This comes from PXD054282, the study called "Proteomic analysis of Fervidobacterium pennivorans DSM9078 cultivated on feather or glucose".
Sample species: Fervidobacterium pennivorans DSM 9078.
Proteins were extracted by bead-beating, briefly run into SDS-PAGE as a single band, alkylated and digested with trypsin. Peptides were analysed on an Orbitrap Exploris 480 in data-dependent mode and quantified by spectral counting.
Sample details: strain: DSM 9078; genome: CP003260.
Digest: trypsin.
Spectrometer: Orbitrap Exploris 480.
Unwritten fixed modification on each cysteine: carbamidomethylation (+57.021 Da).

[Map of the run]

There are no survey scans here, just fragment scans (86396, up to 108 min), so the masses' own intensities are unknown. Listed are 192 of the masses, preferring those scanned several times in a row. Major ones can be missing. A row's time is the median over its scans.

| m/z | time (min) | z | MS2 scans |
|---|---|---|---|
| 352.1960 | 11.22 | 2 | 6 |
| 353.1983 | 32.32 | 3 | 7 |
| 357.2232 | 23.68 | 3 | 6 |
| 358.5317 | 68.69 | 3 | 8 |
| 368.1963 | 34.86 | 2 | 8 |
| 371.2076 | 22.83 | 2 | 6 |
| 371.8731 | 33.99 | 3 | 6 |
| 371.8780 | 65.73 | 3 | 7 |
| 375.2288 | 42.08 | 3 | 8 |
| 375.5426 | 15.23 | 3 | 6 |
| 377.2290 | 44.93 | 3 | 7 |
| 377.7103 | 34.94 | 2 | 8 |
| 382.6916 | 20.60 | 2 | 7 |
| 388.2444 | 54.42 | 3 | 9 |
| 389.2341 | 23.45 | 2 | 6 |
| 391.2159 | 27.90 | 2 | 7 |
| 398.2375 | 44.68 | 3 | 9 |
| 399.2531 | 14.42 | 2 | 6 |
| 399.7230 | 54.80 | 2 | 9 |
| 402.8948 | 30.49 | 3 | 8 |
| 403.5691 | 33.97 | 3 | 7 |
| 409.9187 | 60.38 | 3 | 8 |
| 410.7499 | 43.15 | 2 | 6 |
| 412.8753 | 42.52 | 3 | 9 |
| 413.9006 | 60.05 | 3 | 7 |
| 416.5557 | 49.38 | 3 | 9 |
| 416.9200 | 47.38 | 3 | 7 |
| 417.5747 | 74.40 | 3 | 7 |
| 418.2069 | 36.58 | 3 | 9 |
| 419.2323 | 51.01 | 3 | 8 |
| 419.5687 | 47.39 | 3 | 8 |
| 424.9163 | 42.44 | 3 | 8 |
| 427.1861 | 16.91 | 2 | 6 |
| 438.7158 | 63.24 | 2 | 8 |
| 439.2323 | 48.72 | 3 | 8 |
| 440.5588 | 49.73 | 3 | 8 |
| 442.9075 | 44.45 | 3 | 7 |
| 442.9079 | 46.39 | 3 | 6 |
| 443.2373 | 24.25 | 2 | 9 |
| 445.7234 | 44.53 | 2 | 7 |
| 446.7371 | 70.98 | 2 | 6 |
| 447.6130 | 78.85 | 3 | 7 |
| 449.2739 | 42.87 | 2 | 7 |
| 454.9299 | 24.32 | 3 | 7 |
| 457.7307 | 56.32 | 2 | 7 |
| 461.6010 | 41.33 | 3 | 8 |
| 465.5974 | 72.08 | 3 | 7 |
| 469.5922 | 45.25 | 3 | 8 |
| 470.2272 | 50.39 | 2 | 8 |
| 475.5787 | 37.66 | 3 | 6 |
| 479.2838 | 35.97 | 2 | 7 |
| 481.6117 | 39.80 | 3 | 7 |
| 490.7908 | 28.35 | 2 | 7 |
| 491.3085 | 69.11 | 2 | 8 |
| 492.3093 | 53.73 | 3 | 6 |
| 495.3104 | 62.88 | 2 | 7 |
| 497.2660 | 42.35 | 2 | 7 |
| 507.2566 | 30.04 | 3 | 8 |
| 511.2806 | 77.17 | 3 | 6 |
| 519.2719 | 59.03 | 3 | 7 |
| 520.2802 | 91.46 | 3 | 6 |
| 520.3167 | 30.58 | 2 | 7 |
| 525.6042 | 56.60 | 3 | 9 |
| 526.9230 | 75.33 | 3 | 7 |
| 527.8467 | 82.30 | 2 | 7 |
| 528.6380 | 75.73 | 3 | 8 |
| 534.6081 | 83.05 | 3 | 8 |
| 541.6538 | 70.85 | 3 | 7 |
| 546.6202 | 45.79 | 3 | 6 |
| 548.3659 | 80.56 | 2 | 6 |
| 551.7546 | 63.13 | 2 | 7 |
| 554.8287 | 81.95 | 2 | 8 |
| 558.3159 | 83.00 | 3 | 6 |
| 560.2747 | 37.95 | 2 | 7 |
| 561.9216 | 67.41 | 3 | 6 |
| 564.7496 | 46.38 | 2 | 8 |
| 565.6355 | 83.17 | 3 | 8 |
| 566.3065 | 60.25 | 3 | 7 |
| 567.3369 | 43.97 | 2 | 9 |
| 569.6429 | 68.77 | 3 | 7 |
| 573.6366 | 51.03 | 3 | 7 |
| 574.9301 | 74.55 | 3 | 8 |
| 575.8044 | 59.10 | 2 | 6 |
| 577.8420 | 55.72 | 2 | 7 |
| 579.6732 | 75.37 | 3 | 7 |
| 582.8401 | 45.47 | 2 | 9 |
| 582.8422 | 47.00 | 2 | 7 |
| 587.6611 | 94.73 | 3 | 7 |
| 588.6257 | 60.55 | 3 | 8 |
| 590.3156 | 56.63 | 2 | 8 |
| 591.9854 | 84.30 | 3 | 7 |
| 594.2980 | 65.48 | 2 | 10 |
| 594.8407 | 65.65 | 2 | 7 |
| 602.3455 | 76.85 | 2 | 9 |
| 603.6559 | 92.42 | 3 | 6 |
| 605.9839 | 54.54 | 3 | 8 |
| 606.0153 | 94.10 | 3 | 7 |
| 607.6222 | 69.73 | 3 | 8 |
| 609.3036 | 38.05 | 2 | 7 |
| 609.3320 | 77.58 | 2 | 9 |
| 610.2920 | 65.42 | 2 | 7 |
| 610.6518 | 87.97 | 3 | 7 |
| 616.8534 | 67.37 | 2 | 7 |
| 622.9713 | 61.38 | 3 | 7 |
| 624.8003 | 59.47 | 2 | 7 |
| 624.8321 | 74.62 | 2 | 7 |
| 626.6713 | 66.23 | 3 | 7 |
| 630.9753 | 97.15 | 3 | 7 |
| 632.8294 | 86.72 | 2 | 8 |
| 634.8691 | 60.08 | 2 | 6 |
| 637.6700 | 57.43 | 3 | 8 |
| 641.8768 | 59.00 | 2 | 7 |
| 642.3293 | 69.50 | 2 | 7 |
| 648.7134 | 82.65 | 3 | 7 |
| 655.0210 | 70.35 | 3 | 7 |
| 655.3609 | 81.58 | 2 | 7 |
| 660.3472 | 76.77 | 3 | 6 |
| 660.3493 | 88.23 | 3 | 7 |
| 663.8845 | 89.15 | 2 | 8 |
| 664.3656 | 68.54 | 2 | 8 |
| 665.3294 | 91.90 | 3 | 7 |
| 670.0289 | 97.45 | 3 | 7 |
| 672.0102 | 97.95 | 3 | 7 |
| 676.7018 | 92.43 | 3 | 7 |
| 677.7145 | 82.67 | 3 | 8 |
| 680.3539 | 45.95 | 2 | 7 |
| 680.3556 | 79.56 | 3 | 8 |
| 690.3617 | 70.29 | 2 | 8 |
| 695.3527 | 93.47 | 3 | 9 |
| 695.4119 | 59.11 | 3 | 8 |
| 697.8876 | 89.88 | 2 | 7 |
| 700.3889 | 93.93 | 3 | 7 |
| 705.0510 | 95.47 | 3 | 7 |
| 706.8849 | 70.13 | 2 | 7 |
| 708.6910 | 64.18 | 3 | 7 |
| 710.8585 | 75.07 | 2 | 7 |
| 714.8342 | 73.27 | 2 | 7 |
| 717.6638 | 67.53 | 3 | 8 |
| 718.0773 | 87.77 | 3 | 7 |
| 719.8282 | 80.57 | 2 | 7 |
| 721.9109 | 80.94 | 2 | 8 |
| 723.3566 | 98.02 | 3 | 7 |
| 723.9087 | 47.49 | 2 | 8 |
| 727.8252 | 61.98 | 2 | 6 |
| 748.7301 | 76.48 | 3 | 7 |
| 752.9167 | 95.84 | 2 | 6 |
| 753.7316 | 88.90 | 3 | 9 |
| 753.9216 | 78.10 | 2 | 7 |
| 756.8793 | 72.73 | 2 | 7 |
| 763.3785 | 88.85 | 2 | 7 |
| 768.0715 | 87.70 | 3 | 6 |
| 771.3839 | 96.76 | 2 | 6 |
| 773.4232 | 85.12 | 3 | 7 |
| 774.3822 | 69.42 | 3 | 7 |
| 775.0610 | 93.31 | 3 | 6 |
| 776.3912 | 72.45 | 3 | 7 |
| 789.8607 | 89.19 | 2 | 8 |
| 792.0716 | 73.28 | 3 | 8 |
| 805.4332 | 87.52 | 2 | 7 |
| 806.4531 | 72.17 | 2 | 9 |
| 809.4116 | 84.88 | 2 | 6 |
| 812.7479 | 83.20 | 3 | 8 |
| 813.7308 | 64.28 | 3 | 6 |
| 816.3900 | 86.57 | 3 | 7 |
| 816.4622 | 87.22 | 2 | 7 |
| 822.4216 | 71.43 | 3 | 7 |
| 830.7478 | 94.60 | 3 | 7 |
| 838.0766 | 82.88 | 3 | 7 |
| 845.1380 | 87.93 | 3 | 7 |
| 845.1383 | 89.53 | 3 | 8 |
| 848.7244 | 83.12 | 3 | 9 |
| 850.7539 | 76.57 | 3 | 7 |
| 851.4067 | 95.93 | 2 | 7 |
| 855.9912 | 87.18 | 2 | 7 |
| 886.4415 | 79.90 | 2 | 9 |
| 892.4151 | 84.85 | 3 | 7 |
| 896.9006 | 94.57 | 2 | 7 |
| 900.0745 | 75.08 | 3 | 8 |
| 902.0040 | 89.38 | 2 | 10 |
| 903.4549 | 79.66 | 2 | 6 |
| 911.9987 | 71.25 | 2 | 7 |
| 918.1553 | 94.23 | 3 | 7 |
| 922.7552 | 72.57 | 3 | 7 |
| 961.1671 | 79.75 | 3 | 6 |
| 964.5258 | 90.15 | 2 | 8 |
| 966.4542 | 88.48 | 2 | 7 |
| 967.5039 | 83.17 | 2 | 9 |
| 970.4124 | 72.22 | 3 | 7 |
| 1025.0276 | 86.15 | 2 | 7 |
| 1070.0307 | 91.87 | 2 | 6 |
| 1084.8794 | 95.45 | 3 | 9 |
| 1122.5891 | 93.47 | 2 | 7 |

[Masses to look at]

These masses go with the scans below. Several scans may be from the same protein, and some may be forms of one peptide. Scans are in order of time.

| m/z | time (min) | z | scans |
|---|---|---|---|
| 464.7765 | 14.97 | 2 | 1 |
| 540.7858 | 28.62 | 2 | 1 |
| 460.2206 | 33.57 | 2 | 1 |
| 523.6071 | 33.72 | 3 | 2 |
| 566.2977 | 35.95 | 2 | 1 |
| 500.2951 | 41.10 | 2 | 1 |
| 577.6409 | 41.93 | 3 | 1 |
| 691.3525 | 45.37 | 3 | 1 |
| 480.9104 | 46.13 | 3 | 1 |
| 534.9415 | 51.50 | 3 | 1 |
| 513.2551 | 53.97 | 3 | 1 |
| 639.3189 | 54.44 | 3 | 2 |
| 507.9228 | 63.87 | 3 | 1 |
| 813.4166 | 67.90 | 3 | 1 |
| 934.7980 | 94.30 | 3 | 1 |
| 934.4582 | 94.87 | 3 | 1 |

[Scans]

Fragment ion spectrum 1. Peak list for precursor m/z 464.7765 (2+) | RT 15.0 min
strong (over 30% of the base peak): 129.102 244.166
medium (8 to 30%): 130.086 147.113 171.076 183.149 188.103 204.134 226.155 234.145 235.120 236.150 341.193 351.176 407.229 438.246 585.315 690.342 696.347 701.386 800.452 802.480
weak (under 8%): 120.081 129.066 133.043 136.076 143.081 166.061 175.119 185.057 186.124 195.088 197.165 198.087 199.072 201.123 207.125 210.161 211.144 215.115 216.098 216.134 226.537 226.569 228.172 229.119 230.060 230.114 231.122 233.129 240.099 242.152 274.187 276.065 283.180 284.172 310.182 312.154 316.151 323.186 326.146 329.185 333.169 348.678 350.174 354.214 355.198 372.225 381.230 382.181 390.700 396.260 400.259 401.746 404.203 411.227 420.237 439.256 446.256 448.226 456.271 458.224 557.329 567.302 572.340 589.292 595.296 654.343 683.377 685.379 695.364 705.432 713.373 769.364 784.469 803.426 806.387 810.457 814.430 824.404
Leading candidate: KVESIQPK
Estimated confidence: very high
Source protein: DNA mismatch repair protein MutL (Ferpe_1971, H9UES6)
Fragment assignments:
| m/z | ion |
|---|---|
| 129.102 | y1-H2O |
| 130.086 | y1-NH3 |
| 147.113 | y1 |
| 210.161 | b2-H2O |
| 211.144 | b2-NH3 |
| 226.155 | y2-H2O |
| 228.172 | b2 |
| 244.166 | y2 |
| 316.151 | int. VES |
| 329.185 | int. SIQ |
| 354.214 | y3-H2O |
| 355.198 | y3-NH3 |
| 372.225 | y3 |
| 458.224 | int. ESIQ |
| 557.329 | b5 |
| 572.340 | y5 |
| 683.377 | y6-H2O |
| 701.386 | y6 |
| 800.452 | y7 |
Likely interfering peptide: NTQFPHGK [z=2] - y2 204.134, b2 216.098, y3 341.193, y4 438.246, y5 585.315, y6 713.373

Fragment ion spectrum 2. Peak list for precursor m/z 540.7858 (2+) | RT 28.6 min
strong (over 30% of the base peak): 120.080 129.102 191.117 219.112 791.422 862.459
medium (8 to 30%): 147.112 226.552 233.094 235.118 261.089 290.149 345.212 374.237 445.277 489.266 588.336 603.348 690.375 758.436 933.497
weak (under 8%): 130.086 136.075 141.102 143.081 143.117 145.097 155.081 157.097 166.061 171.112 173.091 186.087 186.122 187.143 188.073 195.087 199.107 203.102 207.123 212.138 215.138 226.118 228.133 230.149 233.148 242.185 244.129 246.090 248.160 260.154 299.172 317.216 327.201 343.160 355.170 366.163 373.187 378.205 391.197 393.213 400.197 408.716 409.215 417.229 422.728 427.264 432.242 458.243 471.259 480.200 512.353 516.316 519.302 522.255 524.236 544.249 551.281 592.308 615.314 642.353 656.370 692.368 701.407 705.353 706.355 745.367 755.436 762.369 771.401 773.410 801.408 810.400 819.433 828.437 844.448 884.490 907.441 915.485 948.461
Leading candidate: FAATSSAAGGLK
Estimated confidence: very high
Source protein: DNA mismatch repair protein MutL (Ferpe_1971, H9UES6)
Fragment assignments:
| m/z | ion |
|---|---|
| 120.080 | immonium F |
| 129.102 | y1-H2O |
| 130.086 | y1-NH3 |
| 143.081 | int. AA |
| 143.117 | int. GL-CO |
| 145.097 | int. AT-CO |
| 147.112 | y1 |
| 155.081 | int. AT-H2O |
| 171.112 | int. GL |
| 173.091 | int. AT |
| 186.087 | int. AGG |
| 191.117 | a2 |
| 219.112 | b2 |
| 226.118 | int. AAT-H2O |
| 228.133 | int. GGL |
| 242.185 | y2-H2O |
| 244.129 | int. AAT |
| 290.149 | b3 |
| 299.172 | int. AGGL |
| 317.216 | y3 |
| 373.187 | b4-H2O |
| 374.237 | y4 |
| 391.197 | b4 |
| 422.728 | y10-H2O^2 |
| 445.277 | y5 |
| 458.243 | y11-H2O^2 |
| 516.316 | y6 |
| 603.348 | y7 |
| 690.375 | y8 |
| 773.410 | y9-H2O |
| 791.422 | y9 |
| 844.448 | y10-H2O |
| 862.459 | y10 |
| 915.485 | y11-H2O |
| 933.497 | y11 |
Likely interfering peptide: MEINAQM[+15.9949]VK [z=2] - b2 261.089, y3 393.213, y5 592.308, y6 706.355, y7 819.433

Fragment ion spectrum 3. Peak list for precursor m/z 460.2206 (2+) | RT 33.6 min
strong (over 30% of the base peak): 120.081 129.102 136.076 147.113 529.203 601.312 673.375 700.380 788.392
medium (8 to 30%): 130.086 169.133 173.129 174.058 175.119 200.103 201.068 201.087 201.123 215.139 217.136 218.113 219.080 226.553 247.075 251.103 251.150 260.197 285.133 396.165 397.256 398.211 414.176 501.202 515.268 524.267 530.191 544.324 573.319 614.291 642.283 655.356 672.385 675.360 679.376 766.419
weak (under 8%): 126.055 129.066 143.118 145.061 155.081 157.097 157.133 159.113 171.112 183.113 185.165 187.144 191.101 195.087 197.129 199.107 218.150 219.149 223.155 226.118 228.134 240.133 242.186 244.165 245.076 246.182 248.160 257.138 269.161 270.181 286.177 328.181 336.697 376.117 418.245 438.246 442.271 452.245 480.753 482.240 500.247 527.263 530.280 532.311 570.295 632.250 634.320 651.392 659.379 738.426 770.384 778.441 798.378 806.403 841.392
Leading candidate: MDEFHLK
Estimated confidence: very high
Source protein: DNA mismatch repair protein MutL (Ferpe_1971, H9UES6)
Fragment assignments:
| m/z | ion |
|---|---|
| 120.081 | immonium F |
| 129.102 | y1-H2O |
| 130.086 | y1-NH3 |
| 147.113 | y1 |
| 219.080 | a2 |
| 242.186 | y2-H2O |
| 247.075 | b2 |
| 260.197 | y2 |
| 328.181 | y5-H2O^2 |
| 376.117 | b3 |
| 396.165 | int. EFH-H2O |
| 397.256 | y3 |
| 414.176 | int. EFH |
| 527.263 | int. EFHL |
| 529.203 | int. DEFH |
| 544.324 | y4 |
| 655.356 | y5-H2O |
| 770.384 | y6-H2O |
| 788.392 | y6 |

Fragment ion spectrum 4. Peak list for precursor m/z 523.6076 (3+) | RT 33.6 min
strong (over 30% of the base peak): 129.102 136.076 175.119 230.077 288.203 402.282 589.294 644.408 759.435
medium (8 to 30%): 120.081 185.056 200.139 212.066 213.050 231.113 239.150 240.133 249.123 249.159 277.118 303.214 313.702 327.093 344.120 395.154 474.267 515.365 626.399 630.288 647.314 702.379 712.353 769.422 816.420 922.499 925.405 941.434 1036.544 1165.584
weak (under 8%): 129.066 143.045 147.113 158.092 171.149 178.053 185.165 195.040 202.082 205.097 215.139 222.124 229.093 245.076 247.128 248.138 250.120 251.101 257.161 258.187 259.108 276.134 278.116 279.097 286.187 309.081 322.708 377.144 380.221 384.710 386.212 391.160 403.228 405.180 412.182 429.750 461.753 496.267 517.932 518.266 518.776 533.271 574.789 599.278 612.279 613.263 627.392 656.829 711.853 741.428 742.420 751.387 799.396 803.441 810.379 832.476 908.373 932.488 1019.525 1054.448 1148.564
Leading candidate: KQFENYDELVKR
Estimated confidence: very high
Source protein: DNA mismatch repair protein MutL (Ferpe_1971, H9UES6)
Fragment assignments:
| m/z | ion |
|---|---|
| 120.081 | b2-H2O^2 |
| 136.076 | immonium Y |
| 158.092 | y1-NH3 |
| 175.119 | y1 |
| 239.150 | b2-H2O |
| 240.133 | b2-NH3 |
| 245.076 | int. DE |
| 248.138 | int. QF-CO |
| 249.123 | int. FE-CO |
| 251.101 | int. YD-CO |
| 257.161 | b2 |
| 258.187 | y4^2 |
| 259.108 | int. FE-H2O |
| 276.134 | int. QF |
| 277.118 | int. FE |
| 279.097 | int. YD |
| 286.187 | y2-NH3 |
| 303.214 | y2 |
| 313.702 | y5-H2O^2 |
| 322.708 | y5^2 |
| 380.221 | y6^2 |
| 391.160 | int. FEN |
| 402.282 | y3 |
| 461.753 | y7^2 |
| 515.365 | y4 |
| 517.932 | precursor-NH3^3 |
| 518.266 | precursor-NH3^3 isotope |
| 518.776 | y8^2 |
| 533.271 | b4 |
| 626.399 | y5-H2O |
| 630.288 | b5-NH3 |
| 644.408 | y5 |
| 647.314 | b5 |
| 656.829 | y10^2 |
| 711.853 | y11-H2O^2 |
| 741.428 | y6-H2O |
| 759.435 | y6 |
| 810.379 | b6 |
| 908.373 | b7-NH3 |
| 922.499 | y7 |
| 925.405 | b7 |
| 1019.525 | y8-NH3 |
| 1036.544 | y8 |
| 1054.448 | b8 |
| 1148.564 | y9-NH3 |
| 1165.584 | y9 |
Likely interfering peptide: DNNIDADIR [z=2] - b2 230.077, y2 288.203, b3 344.120, y3 403.228, y4 474.267, y5 589.294, y6 702.379, y7 816.420

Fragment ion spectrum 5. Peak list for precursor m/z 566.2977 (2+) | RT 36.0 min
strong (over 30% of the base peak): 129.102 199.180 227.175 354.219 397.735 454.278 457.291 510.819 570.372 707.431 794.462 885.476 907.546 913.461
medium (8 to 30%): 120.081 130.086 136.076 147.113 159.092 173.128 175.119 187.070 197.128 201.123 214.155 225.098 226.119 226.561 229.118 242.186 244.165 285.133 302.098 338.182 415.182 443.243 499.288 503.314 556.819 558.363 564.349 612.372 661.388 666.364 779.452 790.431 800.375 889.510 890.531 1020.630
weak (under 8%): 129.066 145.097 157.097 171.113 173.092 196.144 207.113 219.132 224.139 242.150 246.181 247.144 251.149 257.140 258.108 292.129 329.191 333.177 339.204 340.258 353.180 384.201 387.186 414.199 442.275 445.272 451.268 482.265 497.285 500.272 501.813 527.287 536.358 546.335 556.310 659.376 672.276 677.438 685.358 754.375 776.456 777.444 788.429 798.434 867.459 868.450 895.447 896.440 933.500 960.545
Leading candidate: IKEQLGEDIS
Estimated confidence: moderate
Source protein: DNA mismatch repair protein MutL (Ferpe_1971, H9UES6), if the peptide is right
Fragment assignments:
| m/z | ion |
|---|---|
| 201.123 | y2-H2O |
| 219.132 | y2 |
| 242.186 | b2 |
| 482.265 | b4-NH3 |
| 499.288 | b4 |
| 612.372 | b5 |
| 798.434 | b7 |
| 895.447 | b8-H2O |
| 896.440 | b8-NH3 |
| 913.461 | b8 |

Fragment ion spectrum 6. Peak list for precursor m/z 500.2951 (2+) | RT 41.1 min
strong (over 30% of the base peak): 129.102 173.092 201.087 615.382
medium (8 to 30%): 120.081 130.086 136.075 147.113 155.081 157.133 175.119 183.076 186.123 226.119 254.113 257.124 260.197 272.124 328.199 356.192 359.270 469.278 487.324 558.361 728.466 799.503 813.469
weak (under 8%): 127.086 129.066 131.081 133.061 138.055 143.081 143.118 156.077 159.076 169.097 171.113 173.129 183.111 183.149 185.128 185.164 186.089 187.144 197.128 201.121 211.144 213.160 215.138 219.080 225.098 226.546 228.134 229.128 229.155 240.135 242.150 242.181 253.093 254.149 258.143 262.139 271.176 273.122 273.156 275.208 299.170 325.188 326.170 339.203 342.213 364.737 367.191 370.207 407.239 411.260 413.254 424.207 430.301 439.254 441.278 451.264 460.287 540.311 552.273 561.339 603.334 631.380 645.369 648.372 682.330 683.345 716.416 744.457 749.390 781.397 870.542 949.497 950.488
Leading candidate: EAALGAGAVIK
Estimated confidence: very high
Source protein: DNA mismatch repair protein MutL (Ferpe_1971, H9UES6)
Fragment assignments:
| m/z | ion |
|---|---|
| 129.066 | int. GA |
| 129.102 | y1-H2O |
| 130.086 | y1-NH3 |
| 143.081 | int. AA |
| 143.118 | int. LG-CO |
| 147.113 | y1 |
| 157.133 | int. AL-CO |
| 171.113 | int. LG |
| 173.092 | a2 |
| 183.076 | b2-H2O |
| 185.128 | int. AL |
| 185.164 | int. VI-CO |
| 186.089 | int. GAG |
| 201.087 | b2 |
| 213.160 | int. VI |
| 228.134 | int. GAV |
| 242.150 | int. ALG |
| 254.113 | b3-H2O |
| 257.124 | int. GAGA |
| 260.197 | y2 |
| 272.124 | b3 |
| 299.170 | int. LGAG |
| 364.737 | y8^2 |
| 430.301 | y4 |
| 487.324 | y5 |
| 552.273 | b7-H2O |
| 558.361 | y6 |
| 615.382 | y7 |
| 728.466 | y8 |
| 799.503 | y9 |
| 870.542 | y10 |

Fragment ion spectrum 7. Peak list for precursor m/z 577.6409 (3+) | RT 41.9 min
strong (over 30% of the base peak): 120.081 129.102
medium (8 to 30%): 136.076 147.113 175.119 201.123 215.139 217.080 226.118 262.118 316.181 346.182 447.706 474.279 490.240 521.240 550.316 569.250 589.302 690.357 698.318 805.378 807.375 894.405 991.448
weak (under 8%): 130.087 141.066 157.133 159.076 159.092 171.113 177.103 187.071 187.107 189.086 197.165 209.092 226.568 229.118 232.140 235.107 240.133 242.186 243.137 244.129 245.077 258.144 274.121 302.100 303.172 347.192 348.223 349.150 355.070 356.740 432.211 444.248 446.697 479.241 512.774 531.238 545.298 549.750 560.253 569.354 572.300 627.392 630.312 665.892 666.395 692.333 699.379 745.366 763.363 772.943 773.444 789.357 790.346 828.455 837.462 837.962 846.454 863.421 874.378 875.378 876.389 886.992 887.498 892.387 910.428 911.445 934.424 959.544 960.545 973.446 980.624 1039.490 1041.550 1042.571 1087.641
Leading candidate: KIKEQLGEDISWER
Estimated confidence: very high
Source protein: DNA mismatch repair protein MutL (Ferpe_1971, H9UES6)
Fragment assignments:
| m/z | ion |
|---|---|
| 159.092 | immonium W |
| 175.119 | y1 |
| 242.186 | b2 |
| 490.240 | y3 |
| 512.774 | b9-NH3^2 |
| 690.357 | y5 |
| 745.366 | y12^2 |
| 805.378 | y6 |
| 934.424 | y7 |
| 991.448 | y8 |
| 1041.550 | b9 |

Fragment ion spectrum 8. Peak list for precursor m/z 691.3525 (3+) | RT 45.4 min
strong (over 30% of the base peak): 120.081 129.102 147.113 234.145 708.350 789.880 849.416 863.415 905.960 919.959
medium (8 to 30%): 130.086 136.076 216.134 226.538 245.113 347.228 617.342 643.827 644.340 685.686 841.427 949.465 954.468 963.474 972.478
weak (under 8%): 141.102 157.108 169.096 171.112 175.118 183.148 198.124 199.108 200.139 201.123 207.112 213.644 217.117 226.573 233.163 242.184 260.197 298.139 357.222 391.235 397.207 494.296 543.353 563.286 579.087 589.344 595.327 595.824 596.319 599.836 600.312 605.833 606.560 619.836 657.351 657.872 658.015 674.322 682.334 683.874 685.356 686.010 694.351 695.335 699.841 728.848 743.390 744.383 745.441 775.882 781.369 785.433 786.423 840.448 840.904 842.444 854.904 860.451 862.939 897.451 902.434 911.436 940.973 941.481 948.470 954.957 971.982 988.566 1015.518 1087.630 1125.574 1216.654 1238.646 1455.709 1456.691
Leading candidate: RISPYPATERDEYFISK
Estimated confidence: very high
Source protein: DNA mismatch repair protein MutL (Ferpe_1971, H9UES6)
Fragment assignments:
| m/z | ion |
|---|---|
| 120.081 | immonium F |
| 129.102 | y1-H2O |
| 130.086 | y1-NH3 |
| 136.076 | immonium Y |
| 141.102 | int. PA-CO |
| 147.113 | y1 |
| 169.096 | int. PA |
| 201.123 | int. IS |
| 216.134 | y2-H2O |
| 217.117 | y2-NH3 |
| 234.145 | y2 |
| 347.228 | y3 |
| 357.222 | b3 |
| 494.296 | y4 |
| 589.344 | a5 |
| 600.312 | b5-NH3 |
| 617.342 | b5 |
| 643.827 | b11^2 |
| 699.841 | b12-NH3^2 |
| 708.350 | b12^2 |
| 781.369 | b13-NH3^2 |
| 785.433 | b7 |
| 789.880 | b13^2 |
| 849.416 | y14-H2O^2 |
| 854.904 | b14-NH3^2 |
| 863.415 | b14^2 |
| 911.436 | b15-NH3^2 |
| 919.959 | b15^2 |
| 949.465 | y16-H2O^2 |
| 954.468 | b16-H2O^2 |
| 954.957 | b16-NH3^2 |
| 963.474 | b16^2 |
| 1015.518 | b9 |
| 1455.709 | y12 |

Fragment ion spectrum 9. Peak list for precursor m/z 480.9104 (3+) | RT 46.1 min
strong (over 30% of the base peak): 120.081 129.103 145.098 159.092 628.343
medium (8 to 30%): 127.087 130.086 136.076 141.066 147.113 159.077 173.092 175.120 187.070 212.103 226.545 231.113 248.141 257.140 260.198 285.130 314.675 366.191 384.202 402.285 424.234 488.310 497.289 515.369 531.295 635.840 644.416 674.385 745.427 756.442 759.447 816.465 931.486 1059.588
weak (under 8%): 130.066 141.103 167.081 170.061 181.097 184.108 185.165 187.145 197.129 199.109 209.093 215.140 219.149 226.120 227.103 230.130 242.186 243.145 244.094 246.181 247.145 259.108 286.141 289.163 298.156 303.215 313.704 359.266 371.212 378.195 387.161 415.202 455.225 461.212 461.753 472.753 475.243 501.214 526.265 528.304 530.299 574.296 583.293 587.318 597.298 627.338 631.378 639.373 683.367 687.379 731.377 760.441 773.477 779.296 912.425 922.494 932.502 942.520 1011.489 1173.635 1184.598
Relative to scan 4, the neutral mass is about 128.09 Da lighter. Shared peaks include that scan's y1, y2, y3, y4, y5, y6, y7 and y7^2.
Leading candidate: QFENYDELVKR
Estimated confidence: very high
Source protein: DNA mismatch repair protein MutL (Ferpe_1971, H9UES6)
Fragment assignments:
| m/z | ion |
|---|---|
| 120.081 | immonium F |
| 136.076 | immonium Y |
| 175.120 | y1 |
| 248.141 | a2 |
| 259.108 | b2-NH3 |
| 303.215 | y2 |
| 313.704 | y5-H2O^2 |
| 371.212 | y6-H2O^2 |
| 387.161 | b3-H2O |
| 402.285 | y3 |
| 461.753 | y7^2 |
| 501.214 | b4-H2O |
| 515.369 | y4 |
| 574.296 | y9-H2O^2 |
| 583.293 | y9^2 |
| 644.416 | y5 |
| 759.447 | y6 |
| 779.296 | b6-H2O |
| 922.494 | y7 |
Likely interfering peptide: ATPNKDAAWEVLK [z=3] - y1 147.113, b2 173.092, y2 260.198, y3 359.266, y4 488.310, y6 745.427, y7 816.465, y8 931.486, y9 1059.588, y10 1173.635

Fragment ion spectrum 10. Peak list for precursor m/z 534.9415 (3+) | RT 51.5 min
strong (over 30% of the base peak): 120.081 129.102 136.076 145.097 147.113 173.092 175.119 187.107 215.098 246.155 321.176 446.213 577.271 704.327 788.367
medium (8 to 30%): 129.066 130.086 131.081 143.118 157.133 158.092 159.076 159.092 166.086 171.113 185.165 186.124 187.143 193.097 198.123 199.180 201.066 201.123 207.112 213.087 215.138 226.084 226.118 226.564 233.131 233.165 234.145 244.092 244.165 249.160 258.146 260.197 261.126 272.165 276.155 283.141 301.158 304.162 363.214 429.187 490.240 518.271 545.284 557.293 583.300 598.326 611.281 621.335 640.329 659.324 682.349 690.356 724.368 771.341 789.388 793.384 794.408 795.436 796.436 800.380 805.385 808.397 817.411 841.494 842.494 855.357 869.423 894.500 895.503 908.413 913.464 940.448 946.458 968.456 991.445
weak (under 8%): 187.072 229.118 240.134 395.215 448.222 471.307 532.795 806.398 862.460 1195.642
Against scan 7, this peptide measures about 128.10 Da lighter. Recurring here: that scan's y1, y3, y5, y6 and y8. Shifted by that mass: scan 7's b9 to 913.464 (b8 here).
Leading candidate: IKEQLGEDISWER
Estimated confidence: high
Source protein: DNA mismatch repair protein MutL (Ferpe_1971, H9UES6)
Fragment assignments:
| m/z | ion |
|---|---|
| 158.092 | y1-NH3 |
| 159.092 | immonium W |
| 175.119 | y1 |
| 304.162 | y2 |
| 490.240 | y3 |
| 557.293 | b10^2 |
| 577.271 | y4 |
| 690.356 | y5 |
| 805.385 | y6 |
| 913.464 | b8 |
| 991.445 | y8 |

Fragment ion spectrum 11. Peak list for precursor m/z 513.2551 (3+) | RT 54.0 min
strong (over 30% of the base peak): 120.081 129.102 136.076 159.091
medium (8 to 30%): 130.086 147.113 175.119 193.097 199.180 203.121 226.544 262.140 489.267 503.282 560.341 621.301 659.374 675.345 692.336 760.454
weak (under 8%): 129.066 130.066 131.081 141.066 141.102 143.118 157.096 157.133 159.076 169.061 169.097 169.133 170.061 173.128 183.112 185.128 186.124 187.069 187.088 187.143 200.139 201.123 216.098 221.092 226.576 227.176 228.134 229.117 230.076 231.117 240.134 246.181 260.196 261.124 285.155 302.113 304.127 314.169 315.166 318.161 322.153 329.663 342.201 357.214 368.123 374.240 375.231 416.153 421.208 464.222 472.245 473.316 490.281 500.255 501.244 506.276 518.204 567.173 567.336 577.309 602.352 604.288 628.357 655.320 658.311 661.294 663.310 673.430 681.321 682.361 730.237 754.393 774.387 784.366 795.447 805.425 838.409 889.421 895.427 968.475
Leading candidate: M[+15.9949]TVHGLVYDMTVR
Estimated confidence: high
Source protein: DNA mismatch repair protein MutL (Ferpe_1971, H9UES6)
Fragment assignments:
| m/z | ion |
|---|---|
| 136.076 | immonium Y |
| 175.119 | y1 |
| 221.092 | a2 |
| 375.231 | y3 |
| 506.276 | y4 |
| 621.301 | y5 |
| 655.320 | b6 |
| 754.393 | b7 |
| 784.366 | y6 |
Likely interfering peptide: EKYPYVSISGAVVK [z=3] - y1 147.113, y2 246.181, b3 421.208, y6 560.341, y7 673.430, b5 681.321, y8 760.454

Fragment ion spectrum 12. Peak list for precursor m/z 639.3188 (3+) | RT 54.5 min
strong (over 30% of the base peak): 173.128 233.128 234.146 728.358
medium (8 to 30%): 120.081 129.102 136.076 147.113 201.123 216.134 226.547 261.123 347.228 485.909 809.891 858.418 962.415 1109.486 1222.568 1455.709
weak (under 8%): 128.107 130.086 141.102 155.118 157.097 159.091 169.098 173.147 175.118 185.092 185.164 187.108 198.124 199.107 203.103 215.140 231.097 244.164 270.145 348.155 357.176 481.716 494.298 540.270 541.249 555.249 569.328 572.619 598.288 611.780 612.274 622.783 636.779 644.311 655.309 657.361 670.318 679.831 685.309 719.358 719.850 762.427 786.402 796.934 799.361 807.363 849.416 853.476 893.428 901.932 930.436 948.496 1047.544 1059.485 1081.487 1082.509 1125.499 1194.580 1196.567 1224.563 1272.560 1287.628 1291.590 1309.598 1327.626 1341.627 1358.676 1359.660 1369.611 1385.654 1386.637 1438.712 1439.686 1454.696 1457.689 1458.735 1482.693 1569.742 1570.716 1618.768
Compared with scan 8, the neutral mass is about 156.10 Da lighter. Shared peaks include scan 8's y1, y2, y3, y4 and y12. Shifted by that mass: that scan's b3 to 201.123 (b2 here).
Leading candidate: ISPYPATERDEYFISK
Estimated confidence: very high
Source protein: DNA mismatch repair protein MutL (Ferpe_1971, H9UES6)
Fragment assignments:
| m/z | ion |
|---|---|
| 120.081 | immonium F |
| 129.102 | y1-H2O |
| 130.086 | y1-NH3 |
| 136.076 | immonium Y |
| 141.102 | int. PA-CO |
| 147.113 | y1 |
| 157.097 | int. SP-CO |
| 169.098 | int. PA |
| 173.128 | a2 |
| 185.092 | int. SP |
| 201.123 | b2 |
| 203.103 | int. TE-CO |
| 216.134 | y2-H2O |
| 231.097 | int. TE |
| 233.128 | int. PY-CO |
| 234.146 | y2 |
| 261.123 | int. PY |
| 270.145 | int. PAT |
| 347.228 | y3 |
| 348.155 | int. SPY |
| 494.298 | y4 |
| 644.311 | y10^2 |
| 657.361 | y5 |
| 670.318 | int. PATERD |
| 679.831 | y11^2 |
| 719.358 | y12-H2O^2 |
| 719.850 | y12-NH3^2 |
| 728.358 | y12^2 |
| 786.402 | y6 |
| 809.891 | y13^2 |
| 849.416 | y14-H2O^2 |
| 858.418 | y14^2 |
| 893.428 | y15-NH3^2 |
| 901.932 | y15^2 |
| 1287.628 | y10 |
| 1341.627 | y11-NH3 |
| 1455.709 | y12 |
| 1618.768 | y13 |

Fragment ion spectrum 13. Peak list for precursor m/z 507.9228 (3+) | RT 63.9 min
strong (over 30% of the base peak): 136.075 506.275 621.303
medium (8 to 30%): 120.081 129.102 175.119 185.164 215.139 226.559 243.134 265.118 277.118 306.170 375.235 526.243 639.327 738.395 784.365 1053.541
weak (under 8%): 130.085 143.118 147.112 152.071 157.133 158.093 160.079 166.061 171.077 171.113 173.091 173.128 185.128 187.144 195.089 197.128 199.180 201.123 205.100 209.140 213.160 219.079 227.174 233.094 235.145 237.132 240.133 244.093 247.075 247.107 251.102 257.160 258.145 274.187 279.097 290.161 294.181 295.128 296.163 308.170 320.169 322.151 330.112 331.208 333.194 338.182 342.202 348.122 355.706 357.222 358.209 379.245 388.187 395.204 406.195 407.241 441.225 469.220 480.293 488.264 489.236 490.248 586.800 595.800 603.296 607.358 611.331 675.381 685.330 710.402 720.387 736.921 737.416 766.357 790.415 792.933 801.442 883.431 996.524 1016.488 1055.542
Compared with scan 11, this peptide measures about 16.00 Da lighter. Shared peaks include scan 11's y1, y3, y4, y5 and y6. Moved by the same mass: scan 11's b6 to 639.327, b7 to 738.395.
Leading candidate: MTVHGLVYDMTVR
Estimated confidence: very high
Source protein: DNA mismatch repair protein MutL (Ferpe_1971, H9UES6)
Fragment assignments:
| m/z | ion |
|---|---|
| 136.075 | immonium Y |
| 143.118 | int. GL-CO |
| 158.093 | y1-NH3 |
| 171.113 | int. GL |
| 173.128 | int. TV-CO |
| 175.119 | y1 |
| 185.164 | int. LV-CO |
| 195.089 | int. HG |
| 201.123 | int. TV |
| 205.100 | a2 |
| 209.140 | int. VH-CO |
| 213.160 | int. LV |
| 219.079 | int. DM-CO |
| 233.094 | b2 |
| 237.132 | int. VH |
| 247.075 | int. DM |
| 251.102 | int. YD-CO |
| 257.160 | y2-NH3 |
| 274.187 | y2 |
| 279.097 | int. YD |
| 308.170 | int. HGL |
| 320.169 | b6^2 |
| 330.112 | int. DMT-H2O |
| 338.182 | int. TVH |
| 348.122 | int. DMT |
| 357.222 | y3-H2O |
| 358.209 | y3-NH3 |
| 375.235 | y3 |
| 395.204 | int. TVHG |
| 407.241 | int. VHGL |
| 441.225 | a4 |
| 469.220 | b4 |
| 488.264 | y4-H2O |
| 490.248 | y8-NH3^2 |
| 506.275 | y4 |
| 526.243 | b5 |
| 586.800 | y10-H2O^2 |
| 595.800 | y10^2 |
| 603.296 | y5-H2O |
| 611.331 | a6 |
| 621.303 | y5 |
| 639.327 | b6 |
| 710.402 | a7 |
| 720.387 | b7-H2O |
| 738.395 | b7 |
| 766.357 | y6-H2O |
| 784.365 | y6 |
| 883.431 | y7 |
| 996.524 | y8 |
| 1016.488 | b9 |
| 1053.541 | y9 |

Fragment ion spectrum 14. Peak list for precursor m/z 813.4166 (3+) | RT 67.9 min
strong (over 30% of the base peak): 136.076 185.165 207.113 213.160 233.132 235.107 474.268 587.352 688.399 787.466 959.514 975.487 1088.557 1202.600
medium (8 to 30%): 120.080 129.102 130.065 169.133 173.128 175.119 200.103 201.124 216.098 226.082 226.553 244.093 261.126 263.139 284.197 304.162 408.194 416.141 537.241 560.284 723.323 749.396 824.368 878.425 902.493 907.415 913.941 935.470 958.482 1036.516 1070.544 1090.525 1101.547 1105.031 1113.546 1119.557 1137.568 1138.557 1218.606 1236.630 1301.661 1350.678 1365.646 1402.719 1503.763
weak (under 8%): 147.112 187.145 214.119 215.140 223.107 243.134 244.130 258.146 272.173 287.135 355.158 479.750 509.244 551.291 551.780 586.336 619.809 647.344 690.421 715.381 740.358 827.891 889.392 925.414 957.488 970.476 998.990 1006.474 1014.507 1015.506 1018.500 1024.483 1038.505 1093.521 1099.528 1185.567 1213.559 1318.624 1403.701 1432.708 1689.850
Leading candidate: VIAQAEHWTTVNEGDVTIGIER
Estimated confidence: very high
Source protein: DNA mismatch repair protein MutL (Ferpe_1971, H9UES6)
Fragment assignments:
| m/z | ion |
|---|---|
| 173.128 | int. TV-CO |
| 175.119 | y1 |
| 185.165 | a2 |
| 187.145 | int. TI-CO |
| 200.103 | int. AQ |
| 201.124 | int. TV |
| 213.160 | b2 |
| 214.119 | int. VN |
| 215.140 | int. TI |
| 216.098 | int. NE-CO |
| 226.082 | int. NE-H2O |
| 243.134 | int. IE |
| 244.093 | int. NE |
| 284.197 | b3 |
| 287.135 | y2-NH3 |
| 304.162 | y2 |
| 416.141 | int. NEGD |
| 474.268 | y4 |
| 560.284 | b10-H2O^2 |
| 587.352 | y5 |
| 688.399 | y6 |
| 740.358 | b13^2 |
| 749.396 | b7 |
| 787.466 | y7 |
| 902.493 | y8 |
| 935.470 | b8 |
| 959.514 | y9 |
| 1018.500 | b9-H2O |
| 1036.516 | b9 |
| 1070.544 | y10-H2O |
| 1088.557 | y10 |
| 1105.031 | y20-NH3^2 |
| 1113.546 | y20^2 |
| 1119.557 | b10-H2O |
| 1137.568 | b10 |
| 1185.567 | y11-NH3 |
| 1202.600 | y11 |
| 1236.630 | b11 |
| 1301.661 | y12 |
| 1350.678 | b12 |
| 1402.719 | y13 |
| 1503.763 | y14 |
| 1689.850 | y15 |

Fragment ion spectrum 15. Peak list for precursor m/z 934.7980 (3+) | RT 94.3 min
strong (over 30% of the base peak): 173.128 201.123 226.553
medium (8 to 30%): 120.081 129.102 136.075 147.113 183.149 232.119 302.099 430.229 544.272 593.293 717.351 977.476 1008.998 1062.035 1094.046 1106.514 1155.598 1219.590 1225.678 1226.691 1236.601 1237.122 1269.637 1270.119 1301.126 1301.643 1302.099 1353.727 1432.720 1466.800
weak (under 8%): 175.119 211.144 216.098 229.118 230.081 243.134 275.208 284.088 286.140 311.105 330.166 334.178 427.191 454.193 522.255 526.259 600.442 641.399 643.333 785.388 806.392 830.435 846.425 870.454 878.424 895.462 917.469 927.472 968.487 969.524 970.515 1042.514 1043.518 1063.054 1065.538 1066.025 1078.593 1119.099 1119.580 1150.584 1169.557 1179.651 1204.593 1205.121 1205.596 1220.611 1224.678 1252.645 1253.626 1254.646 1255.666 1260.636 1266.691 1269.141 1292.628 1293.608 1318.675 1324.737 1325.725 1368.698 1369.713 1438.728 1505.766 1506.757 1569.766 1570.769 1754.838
Leading candidate: TVEGDLGLYVNAHNVIEM[+15.9949]IGEENLR with an M+1 precursor
Estimated confidence: very high
Source protein: DNA mismatch repair protein MutL (Ferpe_1971, H9UES6)
Fragment assignments:
| m/z | ion |
|---|---|
| 136.075 | immonium Y |
| 173.128 | a2 |
| 175.119 | y1 |
| 201.123 | b2 |
| 284.088 | int. EGD-H2O |
| 286.140 | int. VEG |
| 302.099 | int. EGD |
| 330.166 | b3 |
| 334.178 | int. GLY |
| 717.351 | y6 |
| 785.388 | b8 |
| 830.435 | y7 |
| 895.462 | y16-CH4SO^2 |
| 927.472 | y16^2 |
| 977.476 | y8 |
| 1008.998 | y17^2 |
| 1042.514 | y9-CH4SO |
| 1043.518 | y9-CH4SO isotope |
| 1065.538 | y18^2 |
| 1094.046 | y19^2 |
| 1106.514 | y9 |
| 1150.584 | y20^2 |
| 1155.598 | y10-CH4SO |
| 1219.590 | y10 |
| 1236.601 | y22^2 |
| 1269.141 | y23-CH4SO^2 |
| 1269.637 | y23-CH4SO^2 isotope |
| 1292.628 | y23-NH3^2 |
| 1301.126 | y23^2 |
| 1301.643 | y11-NH3 |
| 1318.675 | y11 |
| 1432.720 | y12 |
| 1505.766 | y13-CH4SO |
| 1506.757 | y13-CH4SO isotope |
| 1569.766 | y13 |
| 1570.769 | y13 isotope |
| 1754.838 | y15 |

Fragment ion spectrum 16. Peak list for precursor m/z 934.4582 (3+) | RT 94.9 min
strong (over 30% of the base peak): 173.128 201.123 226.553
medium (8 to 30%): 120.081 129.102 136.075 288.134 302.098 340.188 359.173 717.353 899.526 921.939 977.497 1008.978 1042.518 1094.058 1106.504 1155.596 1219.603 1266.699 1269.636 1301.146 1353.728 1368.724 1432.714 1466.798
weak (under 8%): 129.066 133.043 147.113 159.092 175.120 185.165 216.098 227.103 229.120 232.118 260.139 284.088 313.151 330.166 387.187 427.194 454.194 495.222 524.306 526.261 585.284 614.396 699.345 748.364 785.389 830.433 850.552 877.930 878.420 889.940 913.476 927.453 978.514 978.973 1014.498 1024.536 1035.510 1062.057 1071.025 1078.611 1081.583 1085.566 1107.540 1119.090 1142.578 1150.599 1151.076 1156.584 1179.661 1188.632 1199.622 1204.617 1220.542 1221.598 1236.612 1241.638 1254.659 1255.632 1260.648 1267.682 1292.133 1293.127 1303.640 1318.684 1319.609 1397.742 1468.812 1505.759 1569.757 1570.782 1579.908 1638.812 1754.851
Leading candidate: TVEGDLGLYVNAHNVIEM[+15.9949]IGEENLR
Estimated confidence: high
Source protein: DNA mismatch repair protein MutL (Ferpe_1971, H9UES6)
Fragment assignments:
| m/z | ion |
|---|---|
| 136.075 | immonium Y |
| 173.128 | a2 |
| 175.120 | y1 |
| 201.123 | b2 |
| 284.088 | int. EGD-H2O |
| 302.098 | int. EGD |
| 330.166 | b3 |
| 387.187 | b4 |
| 699.345 | y6-H2O |
| 717.353 | y6 |
| 785.389 | b8 |
| 830.433 | y7 |
| 877.930 | y15^2 |
| 913.476 | y8-CH4SO |
| 927.453 | y16^2 |
| 1008.978 | y17^2 |
| 1042.518 | y9-CH4SO |
| 1094.058 | y19^2 |
| 1106.504 | y9 |
| 1150.599 | y20^2 |
| 1155.596 | y10-CH4SO |
| 1204.617 | y22-CH4SO^2 |
| 1219.603 | y10 |
| 1236.612 | y22^2 |
| 1292.133 | y23-H2O^2 |
| 1301.146 | y23^2 |
| 1318.684 | y11 |
| 1432.714 | y12 |
| 1569.757 | y13 |
| 1754.851 | y15 |

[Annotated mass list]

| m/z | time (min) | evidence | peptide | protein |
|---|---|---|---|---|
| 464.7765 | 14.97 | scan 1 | KVESIQPK | DNA mismatch repair protein MutL (H9UES6) |
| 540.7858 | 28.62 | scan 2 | FAATSSAAGGLK | DNA mismatch repair protein MutL (H9UES6) |
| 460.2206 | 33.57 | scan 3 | MDEFHLK | DNA mismatch repair protein MutL (H9UES6) |
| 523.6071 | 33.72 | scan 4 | KQFENYDELVKR | DNA mismatch repair protein MutL (H9UES6) |
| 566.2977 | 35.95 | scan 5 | IKEQLGEDIS (uncertain) | DNA mismatch repair protein MutL (H9UES6), if the peptide is right |
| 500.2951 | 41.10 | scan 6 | EAALGAGAVIK | DNA mismatch repair protein MutL (H9UES6) |
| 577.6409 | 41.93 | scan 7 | KIKEQLGEDISWER | DNA mismatch repair protein MutL (H9UES6) |
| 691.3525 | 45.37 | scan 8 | RISPYPATERDEYFISK | DNA mismatch repair protein MutL (H9UES6) |
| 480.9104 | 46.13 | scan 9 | QFENYDELVKR | DNA mismatch repair protein MutL (H9UES6) |
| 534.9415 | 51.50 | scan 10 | IKEQLGEDISWER | DNA mismatch repair protein MutL (H9UES6) |
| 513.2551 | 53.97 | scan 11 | M[+15.9949]TVHGLVYDMTVR | DNA mismatch repair protein MutL (H9UES6) |
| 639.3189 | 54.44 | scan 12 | ISPYPATERDEYFISK | DNA mismatch repair protein MutL (H9UES6) |
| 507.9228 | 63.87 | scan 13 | MTVHGLVYDMTVR | DNA mismatch repair protein MutL (H9UES6) |
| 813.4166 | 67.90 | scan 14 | VIAQAEHWTTVNEGDVTIGIER | DNA mismatch repair protein MutL (H9UES6) |
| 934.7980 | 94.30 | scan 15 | TVEGDLGLYVNAHNVIEM[+15.9949]IGEENLR with an M+1 precursor | DNA mismatch repair protein MutL (H9UES6) |
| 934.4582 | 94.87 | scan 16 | TVEGDLGLYVNAHNVIEM[+15.9949]IGEENLR | DNA mismatch repair protein MutL (H9UES6) |

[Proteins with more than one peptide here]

- Scans 1, 2, 3, 4, 6, 7, 8, 9, 10, 11, 12, 13, 14, 15 and 16: 13 peptides of DNA mismatch repair protein MutL (Ferpe_1971, H9UES6). These scans cover residues 28-49, 53-91, 95-105, 112-126 and 285-337 of its 451 residues. Scan 5 may belong here too.